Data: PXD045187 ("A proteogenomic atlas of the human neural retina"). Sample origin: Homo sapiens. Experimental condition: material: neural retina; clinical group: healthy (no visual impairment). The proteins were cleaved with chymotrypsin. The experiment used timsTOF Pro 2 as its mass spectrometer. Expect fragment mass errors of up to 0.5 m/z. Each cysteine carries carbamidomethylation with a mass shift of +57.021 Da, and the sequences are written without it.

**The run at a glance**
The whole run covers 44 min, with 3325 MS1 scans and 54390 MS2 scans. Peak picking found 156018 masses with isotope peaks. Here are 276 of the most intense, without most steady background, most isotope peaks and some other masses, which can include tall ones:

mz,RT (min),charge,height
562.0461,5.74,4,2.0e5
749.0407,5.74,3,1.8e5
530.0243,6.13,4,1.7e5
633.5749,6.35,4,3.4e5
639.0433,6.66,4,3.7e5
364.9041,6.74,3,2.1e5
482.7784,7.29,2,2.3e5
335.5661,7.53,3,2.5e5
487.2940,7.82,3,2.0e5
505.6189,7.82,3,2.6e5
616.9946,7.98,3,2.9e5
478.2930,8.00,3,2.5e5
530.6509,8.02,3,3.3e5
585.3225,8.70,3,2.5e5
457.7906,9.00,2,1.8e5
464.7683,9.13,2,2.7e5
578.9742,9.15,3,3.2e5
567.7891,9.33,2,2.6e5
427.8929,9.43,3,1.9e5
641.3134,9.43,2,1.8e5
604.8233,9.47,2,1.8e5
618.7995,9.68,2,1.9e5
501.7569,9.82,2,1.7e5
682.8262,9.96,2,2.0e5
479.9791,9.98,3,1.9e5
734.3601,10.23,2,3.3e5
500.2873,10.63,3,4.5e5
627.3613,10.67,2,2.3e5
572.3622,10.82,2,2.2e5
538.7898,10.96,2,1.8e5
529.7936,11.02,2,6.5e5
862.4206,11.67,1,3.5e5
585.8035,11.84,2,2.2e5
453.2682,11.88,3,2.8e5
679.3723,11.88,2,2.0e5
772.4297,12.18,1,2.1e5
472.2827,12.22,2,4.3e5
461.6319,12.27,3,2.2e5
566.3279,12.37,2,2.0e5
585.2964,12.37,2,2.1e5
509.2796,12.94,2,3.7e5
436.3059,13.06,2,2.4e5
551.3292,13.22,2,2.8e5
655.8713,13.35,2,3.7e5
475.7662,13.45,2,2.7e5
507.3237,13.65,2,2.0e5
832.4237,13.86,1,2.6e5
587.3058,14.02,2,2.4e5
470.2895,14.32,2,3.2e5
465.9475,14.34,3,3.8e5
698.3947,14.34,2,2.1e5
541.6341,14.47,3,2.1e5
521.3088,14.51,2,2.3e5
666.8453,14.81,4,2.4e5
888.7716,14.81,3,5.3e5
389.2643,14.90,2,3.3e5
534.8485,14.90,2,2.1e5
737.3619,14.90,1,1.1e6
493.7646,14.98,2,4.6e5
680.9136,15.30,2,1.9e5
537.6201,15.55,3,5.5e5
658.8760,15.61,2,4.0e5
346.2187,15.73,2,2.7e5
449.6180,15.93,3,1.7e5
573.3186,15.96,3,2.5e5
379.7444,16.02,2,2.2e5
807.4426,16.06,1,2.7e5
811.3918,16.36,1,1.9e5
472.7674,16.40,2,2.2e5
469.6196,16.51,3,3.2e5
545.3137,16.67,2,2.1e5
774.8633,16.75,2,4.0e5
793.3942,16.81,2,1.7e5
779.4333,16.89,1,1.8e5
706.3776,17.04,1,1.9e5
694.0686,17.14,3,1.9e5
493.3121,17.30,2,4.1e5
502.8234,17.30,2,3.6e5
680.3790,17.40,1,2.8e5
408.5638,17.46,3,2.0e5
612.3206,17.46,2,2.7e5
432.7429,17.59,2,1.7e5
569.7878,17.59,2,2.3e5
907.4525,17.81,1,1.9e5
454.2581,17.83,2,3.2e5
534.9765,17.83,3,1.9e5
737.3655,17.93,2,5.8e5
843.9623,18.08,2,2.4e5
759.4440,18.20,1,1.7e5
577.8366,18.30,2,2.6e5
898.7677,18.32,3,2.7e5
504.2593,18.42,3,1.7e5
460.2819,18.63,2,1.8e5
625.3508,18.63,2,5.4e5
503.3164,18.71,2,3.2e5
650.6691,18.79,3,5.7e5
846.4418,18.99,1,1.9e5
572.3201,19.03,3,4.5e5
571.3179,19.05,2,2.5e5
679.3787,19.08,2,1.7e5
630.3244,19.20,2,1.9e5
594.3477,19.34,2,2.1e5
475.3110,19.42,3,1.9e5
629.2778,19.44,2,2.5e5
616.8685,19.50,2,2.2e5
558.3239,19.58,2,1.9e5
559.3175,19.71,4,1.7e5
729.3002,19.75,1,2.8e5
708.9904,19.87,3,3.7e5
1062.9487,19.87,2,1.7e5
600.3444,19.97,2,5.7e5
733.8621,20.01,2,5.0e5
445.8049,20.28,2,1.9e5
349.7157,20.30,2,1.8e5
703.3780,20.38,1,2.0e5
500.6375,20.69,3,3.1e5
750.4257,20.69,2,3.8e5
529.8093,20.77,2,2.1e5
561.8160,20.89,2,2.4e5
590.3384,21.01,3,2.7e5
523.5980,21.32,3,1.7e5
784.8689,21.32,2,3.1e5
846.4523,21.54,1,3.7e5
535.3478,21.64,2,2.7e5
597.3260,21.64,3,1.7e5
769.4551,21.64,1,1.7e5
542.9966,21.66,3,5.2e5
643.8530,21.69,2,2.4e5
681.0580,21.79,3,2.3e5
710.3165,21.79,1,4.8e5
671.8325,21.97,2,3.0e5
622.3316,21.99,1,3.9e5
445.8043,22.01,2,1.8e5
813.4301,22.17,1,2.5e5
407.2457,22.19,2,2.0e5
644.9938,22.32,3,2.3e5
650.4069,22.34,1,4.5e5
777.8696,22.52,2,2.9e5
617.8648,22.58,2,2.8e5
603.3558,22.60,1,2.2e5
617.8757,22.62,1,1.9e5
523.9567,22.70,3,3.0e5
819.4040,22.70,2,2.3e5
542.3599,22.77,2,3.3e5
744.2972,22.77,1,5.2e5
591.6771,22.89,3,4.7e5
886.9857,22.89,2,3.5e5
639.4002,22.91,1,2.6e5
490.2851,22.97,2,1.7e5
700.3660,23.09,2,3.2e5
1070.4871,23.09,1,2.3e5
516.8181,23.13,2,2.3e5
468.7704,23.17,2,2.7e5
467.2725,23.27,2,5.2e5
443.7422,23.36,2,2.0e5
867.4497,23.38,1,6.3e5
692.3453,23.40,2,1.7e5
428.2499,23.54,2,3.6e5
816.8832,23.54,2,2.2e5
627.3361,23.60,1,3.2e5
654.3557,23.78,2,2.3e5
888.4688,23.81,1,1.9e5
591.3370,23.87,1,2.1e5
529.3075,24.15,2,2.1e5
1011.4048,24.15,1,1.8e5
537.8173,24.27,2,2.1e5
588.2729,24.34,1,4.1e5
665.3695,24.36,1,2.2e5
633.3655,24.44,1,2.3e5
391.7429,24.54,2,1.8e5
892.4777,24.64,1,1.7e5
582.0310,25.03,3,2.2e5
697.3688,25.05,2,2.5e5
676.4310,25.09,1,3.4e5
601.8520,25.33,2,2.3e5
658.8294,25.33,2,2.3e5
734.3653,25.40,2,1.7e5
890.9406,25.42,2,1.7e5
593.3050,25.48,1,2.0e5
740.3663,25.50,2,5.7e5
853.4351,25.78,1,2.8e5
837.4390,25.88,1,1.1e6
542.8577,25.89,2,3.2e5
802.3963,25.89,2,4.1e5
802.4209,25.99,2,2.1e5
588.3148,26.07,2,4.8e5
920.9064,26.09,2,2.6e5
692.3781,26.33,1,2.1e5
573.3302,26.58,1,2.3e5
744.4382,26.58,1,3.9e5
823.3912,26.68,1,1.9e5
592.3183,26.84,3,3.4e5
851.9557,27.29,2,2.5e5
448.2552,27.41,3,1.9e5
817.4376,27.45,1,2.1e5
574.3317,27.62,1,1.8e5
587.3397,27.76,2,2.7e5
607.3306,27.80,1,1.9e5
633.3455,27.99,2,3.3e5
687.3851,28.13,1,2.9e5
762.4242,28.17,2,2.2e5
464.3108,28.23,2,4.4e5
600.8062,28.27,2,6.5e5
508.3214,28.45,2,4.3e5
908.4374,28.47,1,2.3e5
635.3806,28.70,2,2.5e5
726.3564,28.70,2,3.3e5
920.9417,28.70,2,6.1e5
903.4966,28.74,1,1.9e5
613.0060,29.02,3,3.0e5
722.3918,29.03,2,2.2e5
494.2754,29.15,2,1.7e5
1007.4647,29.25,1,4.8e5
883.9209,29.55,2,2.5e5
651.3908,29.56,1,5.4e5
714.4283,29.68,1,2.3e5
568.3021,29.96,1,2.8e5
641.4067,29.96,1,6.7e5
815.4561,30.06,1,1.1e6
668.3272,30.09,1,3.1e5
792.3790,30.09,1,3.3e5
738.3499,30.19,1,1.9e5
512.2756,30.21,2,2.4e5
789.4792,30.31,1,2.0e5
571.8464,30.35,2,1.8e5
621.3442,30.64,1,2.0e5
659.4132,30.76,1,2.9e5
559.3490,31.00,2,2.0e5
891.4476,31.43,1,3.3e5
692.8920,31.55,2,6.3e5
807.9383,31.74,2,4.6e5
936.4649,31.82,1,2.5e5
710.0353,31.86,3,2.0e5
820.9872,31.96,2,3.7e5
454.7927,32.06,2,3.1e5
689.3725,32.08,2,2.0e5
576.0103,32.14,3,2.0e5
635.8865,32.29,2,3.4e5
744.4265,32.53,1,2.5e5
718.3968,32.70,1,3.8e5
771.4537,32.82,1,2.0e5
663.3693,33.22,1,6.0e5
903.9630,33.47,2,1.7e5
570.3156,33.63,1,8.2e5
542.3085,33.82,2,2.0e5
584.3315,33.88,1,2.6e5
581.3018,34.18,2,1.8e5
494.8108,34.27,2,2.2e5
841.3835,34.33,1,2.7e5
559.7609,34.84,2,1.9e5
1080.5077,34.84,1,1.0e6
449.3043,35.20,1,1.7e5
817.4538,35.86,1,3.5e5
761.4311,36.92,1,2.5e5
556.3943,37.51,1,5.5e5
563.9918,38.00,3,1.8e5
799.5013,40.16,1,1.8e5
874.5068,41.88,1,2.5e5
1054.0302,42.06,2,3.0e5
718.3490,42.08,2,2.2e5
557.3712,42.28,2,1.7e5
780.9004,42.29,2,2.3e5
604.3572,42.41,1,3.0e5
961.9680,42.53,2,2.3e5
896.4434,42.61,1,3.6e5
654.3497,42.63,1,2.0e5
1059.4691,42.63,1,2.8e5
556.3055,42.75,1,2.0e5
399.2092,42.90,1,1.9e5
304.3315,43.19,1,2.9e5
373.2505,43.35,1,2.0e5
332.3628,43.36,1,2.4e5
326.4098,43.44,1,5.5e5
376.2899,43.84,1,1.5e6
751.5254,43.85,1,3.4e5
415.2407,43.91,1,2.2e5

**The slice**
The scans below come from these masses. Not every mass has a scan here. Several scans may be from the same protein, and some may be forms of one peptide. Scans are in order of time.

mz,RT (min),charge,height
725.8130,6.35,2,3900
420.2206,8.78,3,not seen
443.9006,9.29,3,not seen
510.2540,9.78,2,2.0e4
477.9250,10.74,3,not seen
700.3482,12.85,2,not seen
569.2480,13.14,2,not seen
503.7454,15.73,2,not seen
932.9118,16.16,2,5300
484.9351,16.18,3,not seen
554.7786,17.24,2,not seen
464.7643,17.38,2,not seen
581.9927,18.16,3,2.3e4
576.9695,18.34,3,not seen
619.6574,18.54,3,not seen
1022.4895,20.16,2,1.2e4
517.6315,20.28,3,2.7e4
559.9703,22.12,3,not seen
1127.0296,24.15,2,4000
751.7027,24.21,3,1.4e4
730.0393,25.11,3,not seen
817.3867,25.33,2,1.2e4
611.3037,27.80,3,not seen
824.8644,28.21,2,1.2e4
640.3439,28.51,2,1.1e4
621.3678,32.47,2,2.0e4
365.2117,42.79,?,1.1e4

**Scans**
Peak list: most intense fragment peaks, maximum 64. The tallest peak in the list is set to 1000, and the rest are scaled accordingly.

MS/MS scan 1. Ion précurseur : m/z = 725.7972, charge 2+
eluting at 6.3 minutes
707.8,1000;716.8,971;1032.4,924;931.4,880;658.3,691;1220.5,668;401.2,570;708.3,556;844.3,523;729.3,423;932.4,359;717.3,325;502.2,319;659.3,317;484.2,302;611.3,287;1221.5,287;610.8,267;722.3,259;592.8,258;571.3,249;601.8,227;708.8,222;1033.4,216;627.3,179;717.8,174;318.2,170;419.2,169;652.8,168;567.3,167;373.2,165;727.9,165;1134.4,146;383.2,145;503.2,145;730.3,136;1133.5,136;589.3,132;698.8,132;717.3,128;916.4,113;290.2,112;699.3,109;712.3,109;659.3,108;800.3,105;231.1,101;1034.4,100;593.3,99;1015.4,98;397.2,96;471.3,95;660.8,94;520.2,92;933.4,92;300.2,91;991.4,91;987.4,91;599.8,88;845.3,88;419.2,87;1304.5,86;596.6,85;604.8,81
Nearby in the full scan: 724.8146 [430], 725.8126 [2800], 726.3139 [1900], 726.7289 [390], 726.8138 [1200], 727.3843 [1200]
Call: TESTTSDASEHASQ (99%)
From: Nucleoprotein TPR (TPR, P12270)
Fragment ions:
571.3	y5
658.3	y6
729.3	y7
844.3	y8
931.4	y9
1032.4	y10
1133.5	y11
567.3	y11(2+)
1220.5	y12
610.8	y12(2+)
231.1	b2
318.2	b3
419.2	b4
520.2	b5
722.3	b7
1304.5	b13
652.8	b13(2+)
712.3	y7-NH3
1015.4	y10-NH3
300.2	b3-H2O
401.2	b4-H2O
502.2	b5-H2O
589.3	b6-H2O
991.4	b10-H2O
290.2	a3
716.8	precursor-H2O(2+)
503.2	b5-H2O+i
659.3	y6+i
730.3	y7+i
845.3	y8+i
932.4	y9+i
1033.4	y10+i
1221.5	y12+i

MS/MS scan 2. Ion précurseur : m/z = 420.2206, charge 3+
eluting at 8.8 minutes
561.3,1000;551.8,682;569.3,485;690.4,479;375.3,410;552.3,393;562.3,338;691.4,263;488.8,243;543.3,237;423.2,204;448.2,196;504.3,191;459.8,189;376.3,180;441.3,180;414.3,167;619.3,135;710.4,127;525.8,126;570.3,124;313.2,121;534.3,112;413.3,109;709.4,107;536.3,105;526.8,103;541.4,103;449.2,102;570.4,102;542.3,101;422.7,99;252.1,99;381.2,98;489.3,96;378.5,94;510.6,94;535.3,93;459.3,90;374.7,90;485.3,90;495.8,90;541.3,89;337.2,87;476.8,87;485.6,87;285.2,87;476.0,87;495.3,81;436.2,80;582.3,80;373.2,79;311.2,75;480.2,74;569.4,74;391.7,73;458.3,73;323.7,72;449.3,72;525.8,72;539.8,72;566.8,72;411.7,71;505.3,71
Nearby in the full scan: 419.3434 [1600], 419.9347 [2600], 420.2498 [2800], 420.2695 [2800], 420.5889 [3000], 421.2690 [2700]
Call: GVRQQEGESRL (99%)
From: L-lactate dehydrogenase B chain (LDHB, P07195)
Fragment ions:
375.3	y3
504.3	y4
561.3	y5
690.4	y6
551.8	y9(2+)
313.2	b3
441.3	b4
569.3	b5
423.2	b4-H2O
413.3	a4
285.2	a3 or b5(2+)
505.3	y4+i
562.3	y5+i
691.4	y6+i

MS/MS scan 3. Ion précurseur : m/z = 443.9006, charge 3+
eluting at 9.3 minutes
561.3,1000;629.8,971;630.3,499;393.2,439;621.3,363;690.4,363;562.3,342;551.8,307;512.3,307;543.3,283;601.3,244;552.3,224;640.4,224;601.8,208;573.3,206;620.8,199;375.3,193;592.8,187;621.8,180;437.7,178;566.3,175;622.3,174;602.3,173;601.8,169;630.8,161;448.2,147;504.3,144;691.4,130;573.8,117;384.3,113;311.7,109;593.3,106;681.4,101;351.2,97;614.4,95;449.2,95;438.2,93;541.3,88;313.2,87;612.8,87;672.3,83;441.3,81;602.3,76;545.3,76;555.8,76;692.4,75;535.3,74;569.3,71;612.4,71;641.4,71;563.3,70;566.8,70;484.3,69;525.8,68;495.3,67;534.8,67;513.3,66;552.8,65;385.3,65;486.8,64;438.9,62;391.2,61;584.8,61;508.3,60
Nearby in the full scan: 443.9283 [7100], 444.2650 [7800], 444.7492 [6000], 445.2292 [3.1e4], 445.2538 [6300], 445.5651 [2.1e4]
Against scan 2, the neutral mass is about 71.04 Da heavier. Recurring here: scan 2's y3, y4, y5, y6 and y9(2+). Moved by the same mass: that scan's b3 to 384.3 (b4 here), b4 to 512.3 (b5 here), b5 to 640.4 (b6 here).
Call: AGVRQQEGESRL (99%)
From: L-lactate dehydrogenase B chain (LDHB, P07195)
Fragment ions:
375.3	y3
504.3	y4
561.3	y5
690.4	y6
551.8	y9(2+)
601.3	y10(2+)
629.8	y11(2+)
384.3	b4
512.3	b5
640.4	b6
495.3	b5-NH3
513.3	b5+i
562.3	y5+i
641.4	b6+i
691.4	y6+i

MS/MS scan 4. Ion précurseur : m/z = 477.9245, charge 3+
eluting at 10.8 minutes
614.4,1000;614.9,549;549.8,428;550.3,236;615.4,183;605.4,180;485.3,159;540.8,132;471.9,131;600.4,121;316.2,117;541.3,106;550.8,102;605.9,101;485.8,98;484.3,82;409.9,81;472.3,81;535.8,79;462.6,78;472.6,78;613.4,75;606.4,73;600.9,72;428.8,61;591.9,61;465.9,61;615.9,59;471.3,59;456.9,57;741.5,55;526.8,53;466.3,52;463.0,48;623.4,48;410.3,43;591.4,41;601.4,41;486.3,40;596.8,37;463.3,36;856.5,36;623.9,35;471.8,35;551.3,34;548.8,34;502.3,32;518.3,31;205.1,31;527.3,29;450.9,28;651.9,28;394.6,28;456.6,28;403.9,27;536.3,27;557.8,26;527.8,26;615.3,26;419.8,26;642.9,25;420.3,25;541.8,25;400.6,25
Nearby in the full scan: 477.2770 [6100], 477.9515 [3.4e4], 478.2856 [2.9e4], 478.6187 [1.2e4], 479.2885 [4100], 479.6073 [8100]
Call: REKAKKDLEEW (99%)
From: Clathrin light chain B (CLTB, P09497)
Fragment ions:
205.1	y1
463.3	y3
613.4	b5
741.5	b6
856.5	b7
549.8	b9(2+)
614.4	b10(2+)
316.2	y2-H2O
540.8	b9-H2O(2+)
605.4	b10-H2O(2+)
409.9	b10(3+) or y6(2+)
485.3	b4 or b8(2+)
471.9	precursor-H2O(3+)

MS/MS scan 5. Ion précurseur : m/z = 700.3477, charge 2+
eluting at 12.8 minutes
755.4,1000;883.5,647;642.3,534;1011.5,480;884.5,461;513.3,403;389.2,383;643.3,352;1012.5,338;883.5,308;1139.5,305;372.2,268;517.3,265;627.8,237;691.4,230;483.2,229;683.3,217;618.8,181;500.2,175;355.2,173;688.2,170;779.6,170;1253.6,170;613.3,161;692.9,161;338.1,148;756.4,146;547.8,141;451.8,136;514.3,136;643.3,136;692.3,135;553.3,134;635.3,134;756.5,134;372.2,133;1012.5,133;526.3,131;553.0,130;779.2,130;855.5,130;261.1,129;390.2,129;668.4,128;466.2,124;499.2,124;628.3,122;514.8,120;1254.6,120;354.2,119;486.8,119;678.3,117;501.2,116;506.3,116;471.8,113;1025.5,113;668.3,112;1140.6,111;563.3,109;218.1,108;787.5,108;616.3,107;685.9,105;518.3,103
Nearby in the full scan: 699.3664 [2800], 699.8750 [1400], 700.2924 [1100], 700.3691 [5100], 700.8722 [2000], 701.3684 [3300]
Call: RNIEELQQQNQ (99%)
From: Nucleoprotein TPR (TPR, P12270)
Fragment ions:
261.1	y2
389.2	y3
517.3	y4
513.3	b4
642.3	b5
755.4	b6
883.5	b7
1011.5	b8
1139.5	b9
1253.6	b10
372.2	y3-NH3
499.2	y4-H2O
500.2	y4-NH3
628.3	y5-NH3
855.5	a7
691.4	precursor-H2O(2+)
390.2	y3+i
514.3	b4+i
518.3	y4+i
643.3	b5+i
756.4	b6+i
884.5	b7+i
1012.5	b8+i
1140.6	b9+i
1254.6	b10+i

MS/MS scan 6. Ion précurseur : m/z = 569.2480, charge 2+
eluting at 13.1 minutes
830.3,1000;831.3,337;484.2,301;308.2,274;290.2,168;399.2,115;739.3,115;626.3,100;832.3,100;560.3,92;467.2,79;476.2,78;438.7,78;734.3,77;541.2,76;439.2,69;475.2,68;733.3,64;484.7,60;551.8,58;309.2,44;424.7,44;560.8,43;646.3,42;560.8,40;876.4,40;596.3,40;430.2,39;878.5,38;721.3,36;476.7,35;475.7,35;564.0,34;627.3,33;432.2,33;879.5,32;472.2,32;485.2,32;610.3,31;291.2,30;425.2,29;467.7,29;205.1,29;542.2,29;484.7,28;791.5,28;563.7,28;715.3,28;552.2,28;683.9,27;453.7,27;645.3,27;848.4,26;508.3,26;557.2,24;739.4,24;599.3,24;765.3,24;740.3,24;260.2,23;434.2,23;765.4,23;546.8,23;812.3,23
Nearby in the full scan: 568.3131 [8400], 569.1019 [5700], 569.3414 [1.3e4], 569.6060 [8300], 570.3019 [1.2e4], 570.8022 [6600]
Call: GIHPSSCHGW (99%)
From: L-lactate dehydrogenase B chain (LDHB, P07195)
Fragment ions:
205.1	y1
399.2	y3
646.3	y5
733.3	y6
830.3	y7
484.2	y8(2+)
308.2	b3
739.3	b7
876.4	b8
715.3	y6-H2O
812.3	y7-H2O
290.2	b3-H2O
721.3	b7-H2O
560.3	precursor-H2O(2+)
831.3	y7+i

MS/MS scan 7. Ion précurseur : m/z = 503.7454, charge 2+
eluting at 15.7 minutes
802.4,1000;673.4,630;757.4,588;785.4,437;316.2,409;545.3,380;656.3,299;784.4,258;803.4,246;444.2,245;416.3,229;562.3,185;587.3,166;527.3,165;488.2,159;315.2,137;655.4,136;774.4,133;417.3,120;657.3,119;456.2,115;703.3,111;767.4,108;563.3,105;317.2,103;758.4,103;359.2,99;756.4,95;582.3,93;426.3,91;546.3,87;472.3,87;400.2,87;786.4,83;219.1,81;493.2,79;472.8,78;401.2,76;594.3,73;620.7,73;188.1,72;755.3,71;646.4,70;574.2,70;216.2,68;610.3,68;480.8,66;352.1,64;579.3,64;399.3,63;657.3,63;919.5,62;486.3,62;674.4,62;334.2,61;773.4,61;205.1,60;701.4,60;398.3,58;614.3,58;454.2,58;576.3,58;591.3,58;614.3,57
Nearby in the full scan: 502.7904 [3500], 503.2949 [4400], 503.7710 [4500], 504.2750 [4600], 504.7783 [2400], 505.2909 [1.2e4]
Call: SKVTEQEW (99%)
From: Clathrin light chain B (CLTB, P09497)
Fragment ions:
205.1	y1
334.2	y2
591.3	y4
919.5	y7
216.2	b2
315.2	b3
416.3	b4
545.3	b5
673.4	b6
802.4	b7
316.2	y2-H2O
444.2	y3-H2O
574.2	y4-NH3
773.4	y6-H2O
398.3	b4-H2O
399.3	b4-NH3
527.3	b5-H2O
655.4	b6-H2O
656.3	b6-NH3
784.4	b7-H2O
785.4	b7-NH3
774.4	a7 or y6-NH3
546.3	b5+i
657.3	b6-NH3+i
786.4	b7-NH3+i
803.4	b7+i

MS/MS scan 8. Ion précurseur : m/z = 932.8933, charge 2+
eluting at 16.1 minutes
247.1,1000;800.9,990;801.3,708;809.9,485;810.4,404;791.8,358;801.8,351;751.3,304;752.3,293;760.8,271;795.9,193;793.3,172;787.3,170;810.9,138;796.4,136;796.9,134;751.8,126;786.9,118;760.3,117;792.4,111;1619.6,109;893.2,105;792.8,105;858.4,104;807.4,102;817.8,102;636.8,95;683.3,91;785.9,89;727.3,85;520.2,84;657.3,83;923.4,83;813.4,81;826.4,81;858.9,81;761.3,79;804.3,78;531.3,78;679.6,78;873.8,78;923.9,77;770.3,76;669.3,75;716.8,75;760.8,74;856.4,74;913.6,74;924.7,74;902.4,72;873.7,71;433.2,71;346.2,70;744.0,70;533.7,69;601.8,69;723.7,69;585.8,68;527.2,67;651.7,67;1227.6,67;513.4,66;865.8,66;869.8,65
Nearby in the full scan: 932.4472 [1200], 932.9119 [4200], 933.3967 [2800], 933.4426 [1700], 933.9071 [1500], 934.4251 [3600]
Call: TESTTSDASEHASQSVPM (99%)
From: Nucleoprotein TPR (TPR, P12270)
Fragment ions:
247.1	y2
346.2	y3
433.2	y4
856.4	y8
817.8	y16(2+)
520.2	b5
793.3	b8
716.8	b14(2+)
760.3	b15(2+)
809.9	b16(2+)
858.4	b17(2+)
923.9	precursor-H2O(2+)

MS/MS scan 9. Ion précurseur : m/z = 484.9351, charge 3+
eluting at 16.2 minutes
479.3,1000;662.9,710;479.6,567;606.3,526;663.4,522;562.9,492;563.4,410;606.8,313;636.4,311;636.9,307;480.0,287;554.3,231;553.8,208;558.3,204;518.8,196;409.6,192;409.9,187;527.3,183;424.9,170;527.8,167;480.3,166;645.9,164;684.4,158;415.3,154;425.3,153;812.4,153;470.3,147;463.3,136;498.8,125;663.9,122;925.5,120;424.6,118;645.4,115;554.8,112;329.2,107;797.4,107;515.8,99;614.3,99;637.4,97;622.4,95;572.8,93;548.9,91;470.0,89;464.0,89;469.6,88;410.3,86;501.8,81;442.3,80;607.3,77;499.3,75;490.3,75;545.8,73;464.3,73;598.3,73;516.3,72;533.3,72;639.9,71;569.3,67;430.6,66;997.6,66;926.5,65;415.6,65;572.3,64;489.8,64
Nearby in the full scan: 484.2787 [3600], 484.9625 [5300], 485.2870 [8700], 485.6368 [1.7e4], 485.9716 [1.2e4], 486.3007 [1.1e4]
Call: KINNRIADKAFY (99%)
From: Clathrin light chain B (CLTB, P09497)
Fragment ions:
329.2	y2
606.3	y10(2+)
662.9	y11(2+)
470.3	b4
925.5	b8
463.3	b8(2+)
527.3	b9(2+)
562.9	b10(2+)
636.4	b11(2+)
442.3	a4 or y11(3+)
479.3	precursor-H2O(3+)
926.5	b8+i

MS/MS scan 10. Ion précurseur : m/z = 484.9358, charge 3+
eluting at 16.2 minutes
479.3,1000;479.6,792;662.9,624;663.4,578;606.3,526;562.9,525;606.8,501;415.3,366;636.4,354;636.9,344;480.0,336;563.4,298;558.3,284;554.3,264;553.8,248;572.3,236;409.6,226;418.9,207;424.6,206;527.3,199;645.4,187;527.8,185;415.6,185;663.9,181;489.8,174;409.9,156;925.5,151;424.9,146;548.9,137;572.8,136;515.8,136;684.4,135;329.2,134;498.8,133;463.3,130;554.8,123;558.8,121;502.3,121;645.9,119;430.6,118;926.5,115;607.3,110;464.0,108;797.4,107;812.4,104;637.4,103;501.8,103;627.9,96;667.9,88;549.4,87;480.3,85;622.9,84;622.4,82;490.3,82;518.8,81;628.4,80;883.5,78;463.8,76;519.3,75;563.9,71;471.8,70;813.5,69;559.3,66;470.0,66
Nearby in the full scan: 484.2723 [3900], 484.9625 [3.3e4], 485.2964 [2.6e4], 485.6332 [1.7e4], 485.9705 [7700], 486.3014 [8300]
Same precursor as scan 9 and at about the same time. The peaks in common include that scan's b8, b8(2+), b9(2+), b10(2+), b11(2+), y2, y10(2+) and y11(2+).
Call: KINNRIADKAFY (99%)
From: Clathrin light chain B (CLTB, P09497)
Fragment ions:
329.2	y2
549.4	y9(2+)
606.3	y10(2+)
662.9	y11(2+)
925.5	b8
463.3	b8(2+)
527.3	b9(2+)
562.9	b10(2+)
636.4	b11(2+)
479.3	precursor-H2O(3+)

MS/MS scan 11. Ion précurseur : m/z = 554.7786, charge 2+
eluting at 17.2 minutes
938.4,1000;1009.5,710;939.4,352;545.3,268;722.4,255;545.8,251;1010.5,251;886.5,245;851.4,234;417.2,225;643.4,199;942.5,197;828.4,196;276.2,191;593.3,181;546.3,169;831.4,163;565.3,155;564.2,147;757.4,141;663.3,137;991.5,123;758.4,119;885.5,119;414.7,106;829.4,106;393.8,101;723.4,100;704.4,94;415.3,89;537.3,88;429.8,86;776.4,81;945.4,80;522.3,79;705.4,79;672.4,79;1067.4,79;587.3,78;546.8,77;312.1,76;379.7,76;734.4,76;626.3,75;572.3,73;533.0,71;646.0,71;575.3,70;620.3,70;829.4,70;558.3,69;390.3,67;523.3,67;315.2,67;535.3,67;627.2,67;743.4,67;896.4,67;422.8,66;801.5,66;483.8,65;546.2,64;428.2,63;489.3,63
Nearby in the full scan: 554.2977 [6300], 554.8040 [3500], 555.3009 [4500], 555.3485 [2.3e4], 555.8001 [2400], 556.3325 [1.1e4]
Call: VASEEAFVKE (99%)
From: Clathrin light chain B (CLTB, P09497)
Fragment ions:
276.2	y2
522.3	y4
593.3	y5
722.4	y6
851.4	y7
938.4	y8
1009.5	y9
587.3	b6
734.4	b7
575.3	y5-H2O
704.4	y6-H2O
991.5	y9-H2O
545.8	precursor-H2O(2+)
723.4	y6+i
939.4	y8+i
1010.5	y9+i

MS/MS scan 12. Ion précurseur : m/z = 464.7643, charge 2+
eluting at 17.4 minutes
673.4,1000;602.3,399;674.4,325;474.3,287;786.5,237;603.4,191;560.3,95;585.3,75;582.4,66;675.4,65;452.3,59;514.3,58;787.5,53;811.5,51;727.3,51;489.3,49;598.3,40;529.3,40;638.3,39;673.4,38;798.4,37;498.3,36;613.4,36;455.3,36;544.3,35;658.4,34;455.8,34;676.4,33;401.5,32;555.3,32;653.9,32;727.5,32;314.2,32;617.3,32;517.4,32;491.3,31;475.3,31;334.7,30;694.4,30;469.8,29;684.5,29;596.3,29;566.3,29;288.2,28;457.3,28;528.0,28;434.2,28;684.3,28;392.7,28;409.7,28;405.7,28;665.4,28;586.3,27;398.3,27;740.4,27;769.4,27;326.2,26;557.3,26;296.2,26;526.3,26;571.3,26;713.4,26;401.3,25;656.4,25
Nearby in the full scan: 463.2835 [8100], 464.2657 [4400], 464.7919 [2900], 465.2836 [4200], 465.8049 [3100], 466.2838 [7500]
Call: AAIAQADRL (99%)
From: Clathrin light chain B (CLTB, P09497)
Fragment ions:
288.2	y2
474.3	y4
602.3	y5
673.4	y6
786.5	y7
455.3	b5
526.3	b6
457.3	y4-NH3
585.3	y5-NH3
656.4	y6-NH3
475.3	y4+i
586.3	y5-NH3+i
603.4	y5+i
787.5	y7+i

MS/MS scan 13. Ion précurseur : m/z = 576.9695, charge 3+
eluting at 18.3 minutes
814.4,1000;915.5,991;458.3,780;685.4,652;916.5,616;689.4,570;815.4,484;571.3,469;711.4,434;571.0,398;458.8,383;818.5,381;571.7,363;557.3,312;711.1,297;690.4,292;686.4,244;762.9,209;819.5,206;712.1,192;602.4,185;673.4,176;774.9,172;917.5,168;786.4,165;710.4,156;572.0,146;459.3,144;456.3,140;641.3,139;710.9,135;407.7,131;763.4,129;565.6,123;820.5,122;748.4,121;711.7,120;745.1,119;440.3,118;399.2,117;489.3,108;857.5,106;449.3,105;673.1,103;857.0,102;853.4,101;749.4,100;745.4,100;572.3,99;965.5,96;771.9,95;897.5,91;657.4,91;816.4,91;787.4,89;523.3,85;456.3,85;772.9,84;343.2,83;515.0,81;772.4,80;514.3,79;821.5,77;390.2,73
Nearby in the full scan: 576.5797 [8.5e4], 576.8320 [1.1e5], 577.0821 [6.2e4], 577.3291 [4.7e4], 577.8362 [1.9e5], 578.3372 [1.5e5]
Call: ADRLTQEPESIRKW (99%)
From: Clathrin light chain B (CLTB, P09497)
Fragment ions:
489.3	y3
602.4	y4
689.4	y5
818.5	y6
915.5	y7
458.3	y7(2+)
771.9	y12(2+)
343.2	b3
557.3	b5
685.4	b6
814.4	b7
407.7	b7(2+)
657.4	a6
456.3	b4 or b8(2+)
762.9	b13(2+) or y12-H2O(2+)
571.3	precursor-H2O(3+)
686.4	b6+i
690.4	y5+i
815.4	b7+i
819.5	y6+i
916.5	y7+i

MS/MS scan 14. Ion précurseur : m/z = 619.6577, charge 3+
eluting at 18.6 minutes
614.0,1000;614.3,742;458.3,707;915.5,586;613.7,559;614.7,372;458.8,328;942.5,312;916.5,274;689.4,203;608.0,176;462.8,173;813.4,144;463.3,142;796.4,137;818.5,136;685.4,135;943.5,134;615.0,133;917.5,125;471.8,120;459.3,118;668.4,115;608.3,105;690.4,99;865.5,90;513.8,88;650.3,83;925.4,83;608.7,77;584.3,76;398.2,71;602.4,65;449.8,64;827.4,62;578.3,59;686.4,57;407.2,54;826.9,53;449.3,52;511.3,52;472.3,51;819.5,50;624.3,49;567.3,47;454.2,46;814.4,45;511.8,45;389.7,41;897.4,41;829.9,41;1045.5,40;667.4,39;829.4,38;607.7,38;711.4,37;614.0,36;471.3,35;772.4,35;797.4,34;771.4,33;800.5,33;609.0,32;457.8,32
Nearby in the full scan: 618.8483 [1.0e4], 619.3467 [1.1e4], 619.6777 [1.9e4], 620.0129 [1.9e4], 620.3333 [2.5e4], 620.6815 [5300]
Compared with scan 13, this peptide measures about 128.06 Da heavier. Shared peaks include scan 13's y4, y5, y6, y7 and y7(2+). Moved by the same mass, divided by the ion's charge: that scan's b5 to 685.4 (b6 here), b6 to 813.4 (b7 here), b7 to 942.5 (b8 here), b7(2+) to 471.8 (b8(2+) here).
Call: QADRLTQEPESIRKW (99%)
From: Clathrin light chain B (CLTB, P09497)
Fragment ions:
602.4	y4
689.4	y5
818.5	y6
915.5	y7
458.3	y7(2+)
829.4	y13(2+)
685.4	b6
813.4	b7
407.2	b7(2+)
942.5	b8
471.8	b8(2+)
826.9	b14(2+)
800.5	y6-H2O
513.8	y8-H2O(2+)
454.2	b4-NH3
567.3	b5-NH3
667.4	b6-H2O
668.4	b6-NH3
796.4	b7-NH3
925.4	b8-NH3
462.8	b8-H2O(2+)
614.0	precursor-H2O(3+)
686.4	b6+i
690.4	y5+i
797.4	b7-NH3+i
814.4	b7+i
819.5	y6+i
916.5	y7+i
943.5	b8+i

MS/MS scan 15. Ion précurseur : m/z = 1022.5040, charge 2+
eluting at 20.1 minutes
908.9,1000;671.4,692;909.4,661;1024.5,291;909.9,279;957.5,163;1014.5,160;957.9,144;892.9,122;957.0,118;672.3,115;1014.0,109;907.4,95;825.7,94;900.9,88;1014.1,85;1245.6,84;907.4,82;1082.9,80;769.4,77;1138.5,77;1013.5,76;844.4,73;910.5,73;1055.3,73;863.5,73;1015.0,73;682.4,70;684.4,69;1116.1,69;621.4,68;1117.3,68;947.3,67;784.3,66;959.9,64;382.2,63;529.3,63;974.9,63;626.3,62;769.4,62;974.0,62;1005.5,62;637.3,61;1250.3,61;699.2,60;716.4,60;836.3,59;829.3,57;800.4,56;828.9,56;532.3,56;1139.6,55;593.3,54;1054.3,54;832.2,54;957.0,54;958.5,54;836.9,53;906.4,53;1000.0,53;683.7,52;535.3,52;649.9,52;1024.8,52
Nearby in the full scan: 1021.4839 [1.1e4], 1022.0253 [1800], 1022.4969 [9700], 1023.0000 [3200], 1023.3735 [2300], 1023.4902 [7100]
Call: VQPTQQSHPQIEPANQEL (80%)
From: Nucleoprotein TPR (TPR, P12270), if the peptide is right
Fragment ions:
671.4	y6
800.4	y7
1138.5	y10
908.9	y16(2+)
682.4	b6
769.4	b7
906.4	b8
957.0	b17(2+)
1024.5	y9-NH3
1014.5	precursor-NH3(2+)
672.3	y6+i
1139.6	y10+i

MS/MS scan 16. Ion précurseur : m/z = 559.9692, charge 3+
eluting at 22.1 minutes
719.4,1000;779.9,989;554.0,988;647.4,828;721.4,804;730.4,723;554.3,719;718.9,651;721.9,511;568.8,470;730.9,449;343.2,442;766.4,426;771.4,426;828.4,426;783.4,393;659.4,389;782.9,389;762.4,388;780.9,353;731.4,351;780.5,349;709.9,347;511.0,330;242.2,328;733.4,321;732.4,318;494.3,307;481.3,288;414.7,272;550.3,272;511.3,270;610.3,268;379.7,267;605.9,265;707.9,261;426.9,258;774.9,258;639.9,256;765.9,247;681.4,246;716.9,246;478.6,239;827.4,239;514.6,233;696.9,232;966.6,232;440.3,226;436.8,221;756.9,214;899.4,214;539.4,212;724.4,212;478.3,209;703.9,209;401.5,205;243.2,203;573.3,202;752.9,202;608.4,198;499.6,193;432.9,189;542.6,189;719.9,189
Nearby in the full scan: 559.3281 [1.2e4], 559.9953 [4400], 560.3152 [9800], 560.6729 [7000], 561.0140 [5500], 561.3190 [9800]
Call: LQTPKIVADKDYSVT (99%)
From: L-lactate dehydrogenase B chain (LDHB, P07195)
Fragment ions:
827.4	y7
718.9	y13(2+)
782.9	y14(2+)
242.2	b2
343.2	b3
440.3	b4
681.4	b6
780.5	b7
966.6	b9
730.4	b13(2+)
779.9	b14(2+)
550.3	b5-H2O
554.0	precursor-H2O(3+)

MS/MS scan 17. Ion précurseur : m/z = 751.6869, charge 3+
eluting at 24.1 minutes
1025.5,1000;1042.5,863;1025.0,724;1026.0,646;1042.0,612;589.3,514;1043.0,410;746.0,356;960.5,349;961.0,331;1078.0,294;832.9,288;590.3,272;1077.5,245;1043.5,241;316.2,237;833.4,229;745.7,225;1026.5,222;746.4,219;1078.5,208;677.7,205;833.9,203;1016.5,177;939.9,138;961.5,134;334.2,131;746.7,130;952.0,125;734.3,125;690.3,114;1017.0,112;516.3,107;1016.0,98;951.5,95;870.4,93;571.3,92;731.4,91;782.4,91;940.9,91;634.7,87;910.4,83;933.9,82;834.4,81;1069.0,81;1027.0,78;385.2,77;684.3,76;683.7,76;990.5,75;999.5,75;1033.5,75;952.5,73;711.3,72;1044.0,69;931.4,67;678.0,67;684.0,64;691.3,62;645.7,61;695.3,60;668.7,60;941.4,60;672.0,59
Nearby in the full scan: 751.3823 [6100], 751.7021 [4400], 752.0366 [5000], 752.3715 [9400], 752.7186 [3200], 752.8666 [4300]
Call: VASEEAFVKESKEETPGTEW (99%)
From: Clathrin light chain B (CLTB, P09497)
Fragment ions:
334.2	y2
589.3	y5
690.3	y6
933.9	y16(2+)
1042.5	y18(2+)
695.3	y18(3+)
1078.0	y19(2+)
516.3	b5
734.3	b7
833.4	b8
782.4	b14(2+)
832.9	b15(2+)
960.5	b18(2+)
1025.5	b19(2+)
316.2	y2-H2O
571.3	y5-H2O
951.5	b18-H2O(2+)
1016.0	b19-H2O(2+)
746.0	precursor-H2O(3+)
691.3	y6+i

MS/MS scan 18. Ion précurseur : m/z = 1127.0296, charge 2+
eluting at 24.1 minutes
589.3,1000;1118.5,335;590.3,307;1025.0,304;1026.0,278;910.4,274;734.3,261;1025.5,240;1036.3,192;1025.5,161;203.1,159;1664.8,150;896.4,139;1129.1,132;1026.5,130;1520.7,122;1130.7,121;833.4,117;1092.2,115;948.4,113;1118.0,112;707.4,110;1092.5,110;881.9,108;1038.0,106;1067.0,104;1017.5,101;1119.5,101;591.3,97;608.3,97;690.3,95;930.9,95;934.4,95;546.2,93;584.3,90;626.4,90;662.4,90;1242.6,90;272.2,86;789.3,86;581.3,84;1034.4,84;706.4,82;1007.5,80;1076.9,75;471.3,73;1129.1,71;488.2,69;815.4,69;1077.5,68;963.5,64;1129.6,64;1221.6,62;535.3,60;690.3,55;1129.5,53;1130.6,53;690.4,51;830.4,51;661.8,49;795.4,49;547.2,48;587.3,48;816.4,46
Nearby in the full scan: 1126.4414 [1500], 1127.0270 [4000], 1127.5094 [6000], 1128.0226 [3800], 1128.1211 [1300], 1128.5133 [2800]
Same neutral mass as scan 17, in a different charge state and at about the same time. Recurring here: scan 17's b7, b8, b19(2+), y5 and y6.
Call: VASEEAFVKESKEETPGTEW (99%)
From: Clathrin light chain B (CLTB, P09497)
Fragment ions:
589.3	y5
690.3	y6
948.4	y8
1077.5	y19(2+)
587.3	b6
734.3	b7
833.4	b8
1664.8	b15
1025.0	b19(2+)
815.4	b8-H2O
488.2	a5
706.4	a7
1118.5	precursor-H2O(2+)
590.3	y5+i

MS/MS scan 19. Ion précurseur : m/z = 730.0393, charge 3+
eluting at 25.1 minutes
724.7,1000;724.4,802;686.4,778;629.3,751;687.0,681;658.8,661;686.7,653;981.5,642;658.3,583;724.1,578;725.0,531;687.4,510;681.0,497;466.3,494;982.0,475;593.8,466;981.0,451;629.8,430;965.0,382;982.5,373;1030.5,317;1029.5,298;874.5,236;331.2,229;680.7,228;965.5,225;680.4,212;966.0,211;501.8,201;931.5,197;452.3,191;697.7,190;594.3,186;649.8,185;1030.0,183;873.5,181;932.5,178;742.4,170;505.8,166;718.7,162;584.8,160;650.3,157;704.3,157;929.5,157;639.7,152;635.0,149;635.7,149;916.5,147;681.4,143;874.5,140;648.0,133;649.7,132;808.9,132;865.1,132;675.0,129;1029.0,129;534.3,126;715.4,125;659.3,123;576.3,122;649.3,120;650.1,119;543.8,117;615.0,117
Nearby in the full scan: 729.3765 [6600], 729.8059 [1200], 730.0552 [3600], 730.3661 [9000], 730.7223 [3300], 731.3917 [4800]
Call: VKESKEETPGTEWEKVAQL (99%)
From: Clathrin light chain B (CLTB, P09497)
Fragment ions:
331.2	y3
873.5	y7
629.3	y11(2+)
808.9	y14(2+)
916.5	y16(2+)
981.5	y17(2+)
931.5	b8
466.3	b8(2+)
593.8	b11(2+)
658.3	b12(2+)
929.5	b16(2+)
965.0	b17(2+)
1029.0	b18(2+)
686.7	b18(3+)
724.4	precursor-H2O(3+)

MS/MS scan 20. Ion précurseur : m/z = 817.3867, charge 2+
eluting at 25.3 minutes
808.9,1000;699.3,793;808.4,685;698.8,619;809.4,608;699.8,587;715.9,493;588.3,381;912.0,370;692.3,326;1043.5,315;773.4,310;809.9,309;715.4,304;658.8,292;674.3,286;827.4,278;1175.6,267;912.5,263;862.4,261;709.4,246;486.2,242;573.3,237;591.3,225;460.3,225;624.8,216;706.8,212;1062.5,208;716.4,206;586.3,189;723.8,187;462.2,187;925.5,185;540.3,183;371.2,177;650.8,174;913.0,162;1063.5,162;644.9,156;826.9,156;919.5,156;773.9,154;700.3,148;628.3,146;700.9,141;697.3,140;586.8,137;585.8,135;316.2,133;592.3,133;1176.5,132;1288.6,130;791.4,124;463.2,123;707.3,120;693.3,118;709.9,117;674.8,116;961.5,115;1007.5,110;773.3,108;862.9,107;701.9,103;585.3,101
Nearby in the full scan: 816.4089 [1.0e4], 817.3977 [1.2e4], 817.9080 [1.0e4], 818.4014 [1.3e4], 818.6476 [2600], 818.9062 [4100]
Compared with scan 7, this peptide measures about 627.28 Da heavier. Shared peaks include scan 7's y4 and y7. Moved by the same mass: that scan's b4 to 1043.5 (b10 here).
Call: QELDAASKVTEQEW (99%)
From: Clathrin light chain B (CLTB, P09497)
Fragment ions:
462.2	y3
591.3	y4
692.3	y5
791.4	y6
919.5	y7
460.3	y7(2+)
371.2	b3
486.2	b4
628.3	b6
715.4	b7
1043.5	b10
316.2	y2-H2O
674.3	y5-H2O
773.4	y6-H2O
540.3	b5-NH3
697.3	b7-H2O
925.5	b9-NH3
808.4	precursor-H2O(2+)
693.3	y5+i

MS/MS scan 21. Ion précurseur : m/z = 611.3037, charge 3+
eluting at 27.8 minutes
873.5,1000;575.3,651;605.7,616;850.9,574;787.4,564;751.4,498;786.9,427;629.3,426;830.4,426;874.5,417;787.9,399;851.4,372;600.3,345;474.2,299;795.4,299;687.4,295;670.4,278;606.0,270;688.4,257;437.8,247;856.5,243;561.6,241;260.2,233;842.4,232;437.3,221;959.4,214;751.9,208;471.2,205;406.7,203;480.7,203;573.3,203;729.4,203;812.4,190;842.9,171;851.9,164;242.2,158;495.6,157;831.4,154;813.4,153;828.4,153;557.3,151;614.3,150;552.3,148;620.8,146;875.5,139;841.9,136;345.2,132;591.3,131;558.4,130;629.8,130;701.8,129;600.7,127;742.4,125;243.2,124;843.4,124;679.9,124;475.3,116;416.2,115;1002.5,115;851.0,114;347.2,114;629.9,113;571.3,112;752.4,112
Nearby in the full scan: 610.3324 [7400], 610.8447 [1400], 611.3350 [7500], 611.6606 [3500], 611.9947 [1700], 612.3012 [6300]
Relative to scan 19, the neutral mass is about 356.21 Da lighter. The peaks in common include that scan's y7 and y11(2+). Shifted by that mass, divided by the ion's charge: scan 19's b8 to 575.3 (b5 here), b16(2+) to 751.4 (b13(2+) here), b17(2+) to 786.9 (b14(2+) here), b18(2+) to 850.9 (b15(2+) here).
Call: SKEETPGTEWEKVAQL (99%)
From: Clathrin light chain B (CLTB, P09497)
Fragment ions:
260.2	y2
558.4	y5
687.4	y6
873.5	y7
437.3	y7(2+)
1002.5	y8
552.3	y9(2+)
629.3	y11(2+)
679.9	y12(2+)
345.2	b3
474.2	b4
575.3	b5
729.4	b7
830.4	b8
959.4	b9
573.3	b10(2+)
701.8	b12(2+)
751.4	b13(2+)
786.9	b14(2+)
850.9	b15(2+)
242.2	y2-H2O
670.4	y6-NH3
856.5	y7-NH3
557.3	b5-H2O
812.4	b8-H2O
406.7	b8-H2O(2+)
471.2	b9-H2O(2+)
742.4	b13-H2O(2+)
605.7	precursor-H2O(3+)
475.3	b4+i
831.4	b8+i
874.5	y7+i

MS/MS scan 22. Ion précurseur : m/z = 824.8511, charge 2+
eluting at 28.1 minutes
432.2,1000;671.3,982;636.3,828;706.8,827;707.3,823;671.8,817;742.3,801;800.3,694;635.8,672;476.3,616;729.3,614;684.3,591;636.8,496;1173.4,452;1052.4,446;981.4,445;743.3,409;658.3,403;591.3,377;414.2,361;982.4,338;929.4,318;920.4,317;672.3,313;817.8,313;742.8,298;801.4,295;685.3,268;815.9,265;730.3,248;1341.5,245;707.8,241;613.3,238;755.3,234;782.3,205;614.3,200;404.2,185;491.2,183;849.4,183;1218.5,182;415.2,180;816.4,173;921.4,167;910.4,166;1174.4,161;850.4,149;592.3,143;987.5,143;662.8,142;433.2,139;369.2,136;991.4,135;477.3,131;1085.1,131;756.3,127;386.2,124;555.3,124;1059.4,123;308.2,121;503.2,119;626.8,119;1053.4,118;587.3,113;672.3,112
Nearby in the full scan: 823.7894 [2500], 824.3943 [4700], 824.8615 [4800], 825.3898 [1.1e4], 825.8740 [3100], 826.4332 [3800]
Call: SESGAPEAAEEDPAAAF (99%)
From: Clathrin light chain B (CLTB, P09497)
Fragment ions:
308.2	y3
476.3	y5
591.3	y6
849.4	y8
920.4	y9
991.4	y10
432.2	b5
658.3	b7
729.3	b8
800.3	b9
929.4	b10
1173.4	b12
1341.5	b14
414.2	b5-H2O
782.3	b9-H2O
404.2	a5
815.9	precursor-H2O(2+)
433.2	b5+i
477.3	y5+i
592.3	y6+i
730.3	b8+i
801.4	b9+i
921.4	y9+i
1174.4	b12+i

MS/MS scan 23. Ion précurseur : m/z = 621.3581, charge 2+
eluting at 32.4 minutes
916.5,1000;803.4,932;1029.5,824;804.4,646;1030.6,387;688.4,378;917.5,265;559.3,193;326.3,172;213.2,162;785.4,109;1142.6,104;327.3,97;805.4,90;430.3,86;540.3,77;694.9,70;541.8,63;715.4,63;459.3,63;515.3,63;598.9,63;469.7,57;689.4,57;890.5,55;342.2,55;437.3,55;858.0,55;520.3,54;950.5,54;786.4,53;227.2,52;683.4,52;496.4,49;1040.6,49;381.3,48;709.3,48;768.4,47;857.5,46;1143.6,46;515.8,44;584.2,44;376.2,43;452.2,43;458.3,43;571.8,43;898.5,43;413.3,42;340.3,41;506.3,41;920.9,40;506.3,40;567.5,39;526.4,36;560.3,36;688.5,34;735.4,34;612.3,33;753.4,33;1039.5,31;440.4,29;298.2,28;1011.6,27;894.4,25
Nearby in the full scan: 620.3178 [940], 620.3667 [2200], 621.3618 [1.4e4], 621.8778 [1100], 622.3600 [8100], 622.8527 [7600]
Call: VLLLDEERAAL (99%)
From: Coiled-coil domain-containing protein 85C (CCDC85C, A6NKD9)
Fragment ions:
430.3	y4
559.3	y5
688.4	y6
803.4	y7
916.5	y8
1029.5	y9
515.3	y9(2+)
1142.6	y10
571.8	y10(2+)
213.2	b2
326.3	b3
683.4	b6
1039.5	b9
413.3	y4-NH3
785.4	y7-H2O
898.5	y8-H2O
950.5	b8-H2O
298.2	a3
526.4	a5
612.3	precursor-H2O(2+)
560.3	y5+i
917.5	y8+i
1030.6	y9+i
1143.6	y10+i

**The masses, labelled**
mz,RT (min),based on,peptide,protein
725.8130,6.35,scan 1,TESTTSDASEHASQ,TPR
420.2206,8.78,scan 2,GVRQQEGESRL,LDHB
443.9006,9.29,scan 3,AGVRQQEGESRL,LDHB
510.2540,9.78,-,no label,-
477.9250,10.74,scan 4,REKAKKDLEEW,CLTB
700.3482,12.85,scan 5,RNIEELQQQNQ,TPR
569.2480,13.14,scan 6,GIHPSSCHGW,LDHB
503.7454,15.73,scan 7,SKVTEQEW,CLTB
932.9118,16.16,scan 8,TESTTSDASEHASQSVPM,TPR
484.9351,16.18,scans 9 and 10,KINNRIADKAFY,CLTB
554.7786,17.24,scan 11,VASEEAFVKE,CLTB
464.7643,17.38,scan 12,AAIAQADRL,CLTB
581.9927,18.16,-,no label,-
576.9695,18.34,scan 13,ADRLTQEPESIRKW,CLTB
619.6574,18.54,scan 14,QADRLTQEPESIRKW,CLTB
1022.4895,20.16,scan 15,VQPTQQSHPQIEPANQEL (uncertain),"TPR, if the peptide is right"
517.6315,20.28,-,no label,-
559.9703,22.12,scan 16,LQTPKIVADKDYSVT,LDHB
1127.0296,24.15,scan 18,VASEEAFVKESKEETPGTEW,CLTB
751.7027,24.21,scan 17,VASEEAFVKESKEETPGTEW,CLTB
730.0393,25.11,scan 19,VKESKEETPGTEWEKVAQL,CLTB
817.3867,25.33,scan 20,QELDAASKVTEQEW,CLTB
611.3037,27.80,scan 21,SKEETPGTEWEKVAQL,CLTB
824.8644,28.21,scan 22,SESGAPEAAEEDPAAAF,CLTB
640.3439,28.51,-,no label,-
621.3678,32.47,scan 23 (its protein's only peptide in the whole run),VLLLDEERAAL,CCDC85C (rests on one peptide)
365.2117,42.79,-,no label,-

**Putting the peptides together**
- Scans 1, 5 and 8: 3 peptides of Nucleoprotein TPR (TPR, P12270). These scans cover residues 541-551 and 2226-2243 of its 2363 residues. Scan 15 may belong here too.
- Scans 2, 3, 6 and 16: 4 peptides of L-lactate dehydrogenase B chain (LDHB, P07195). These scans cover residues 73-87, 97-108 and 180-189 of its 334 residues.
- Scans 4, 7, 9, 10, 11, 12, 13, 14, 17, 18, 19, 20, 21 and 22: 12 peptides of Clathrin light chain B (CLTB, P09497). These scans cover residues 11-27, 88-106, 115-139, 151-162 and 173-198 of its 229 residues.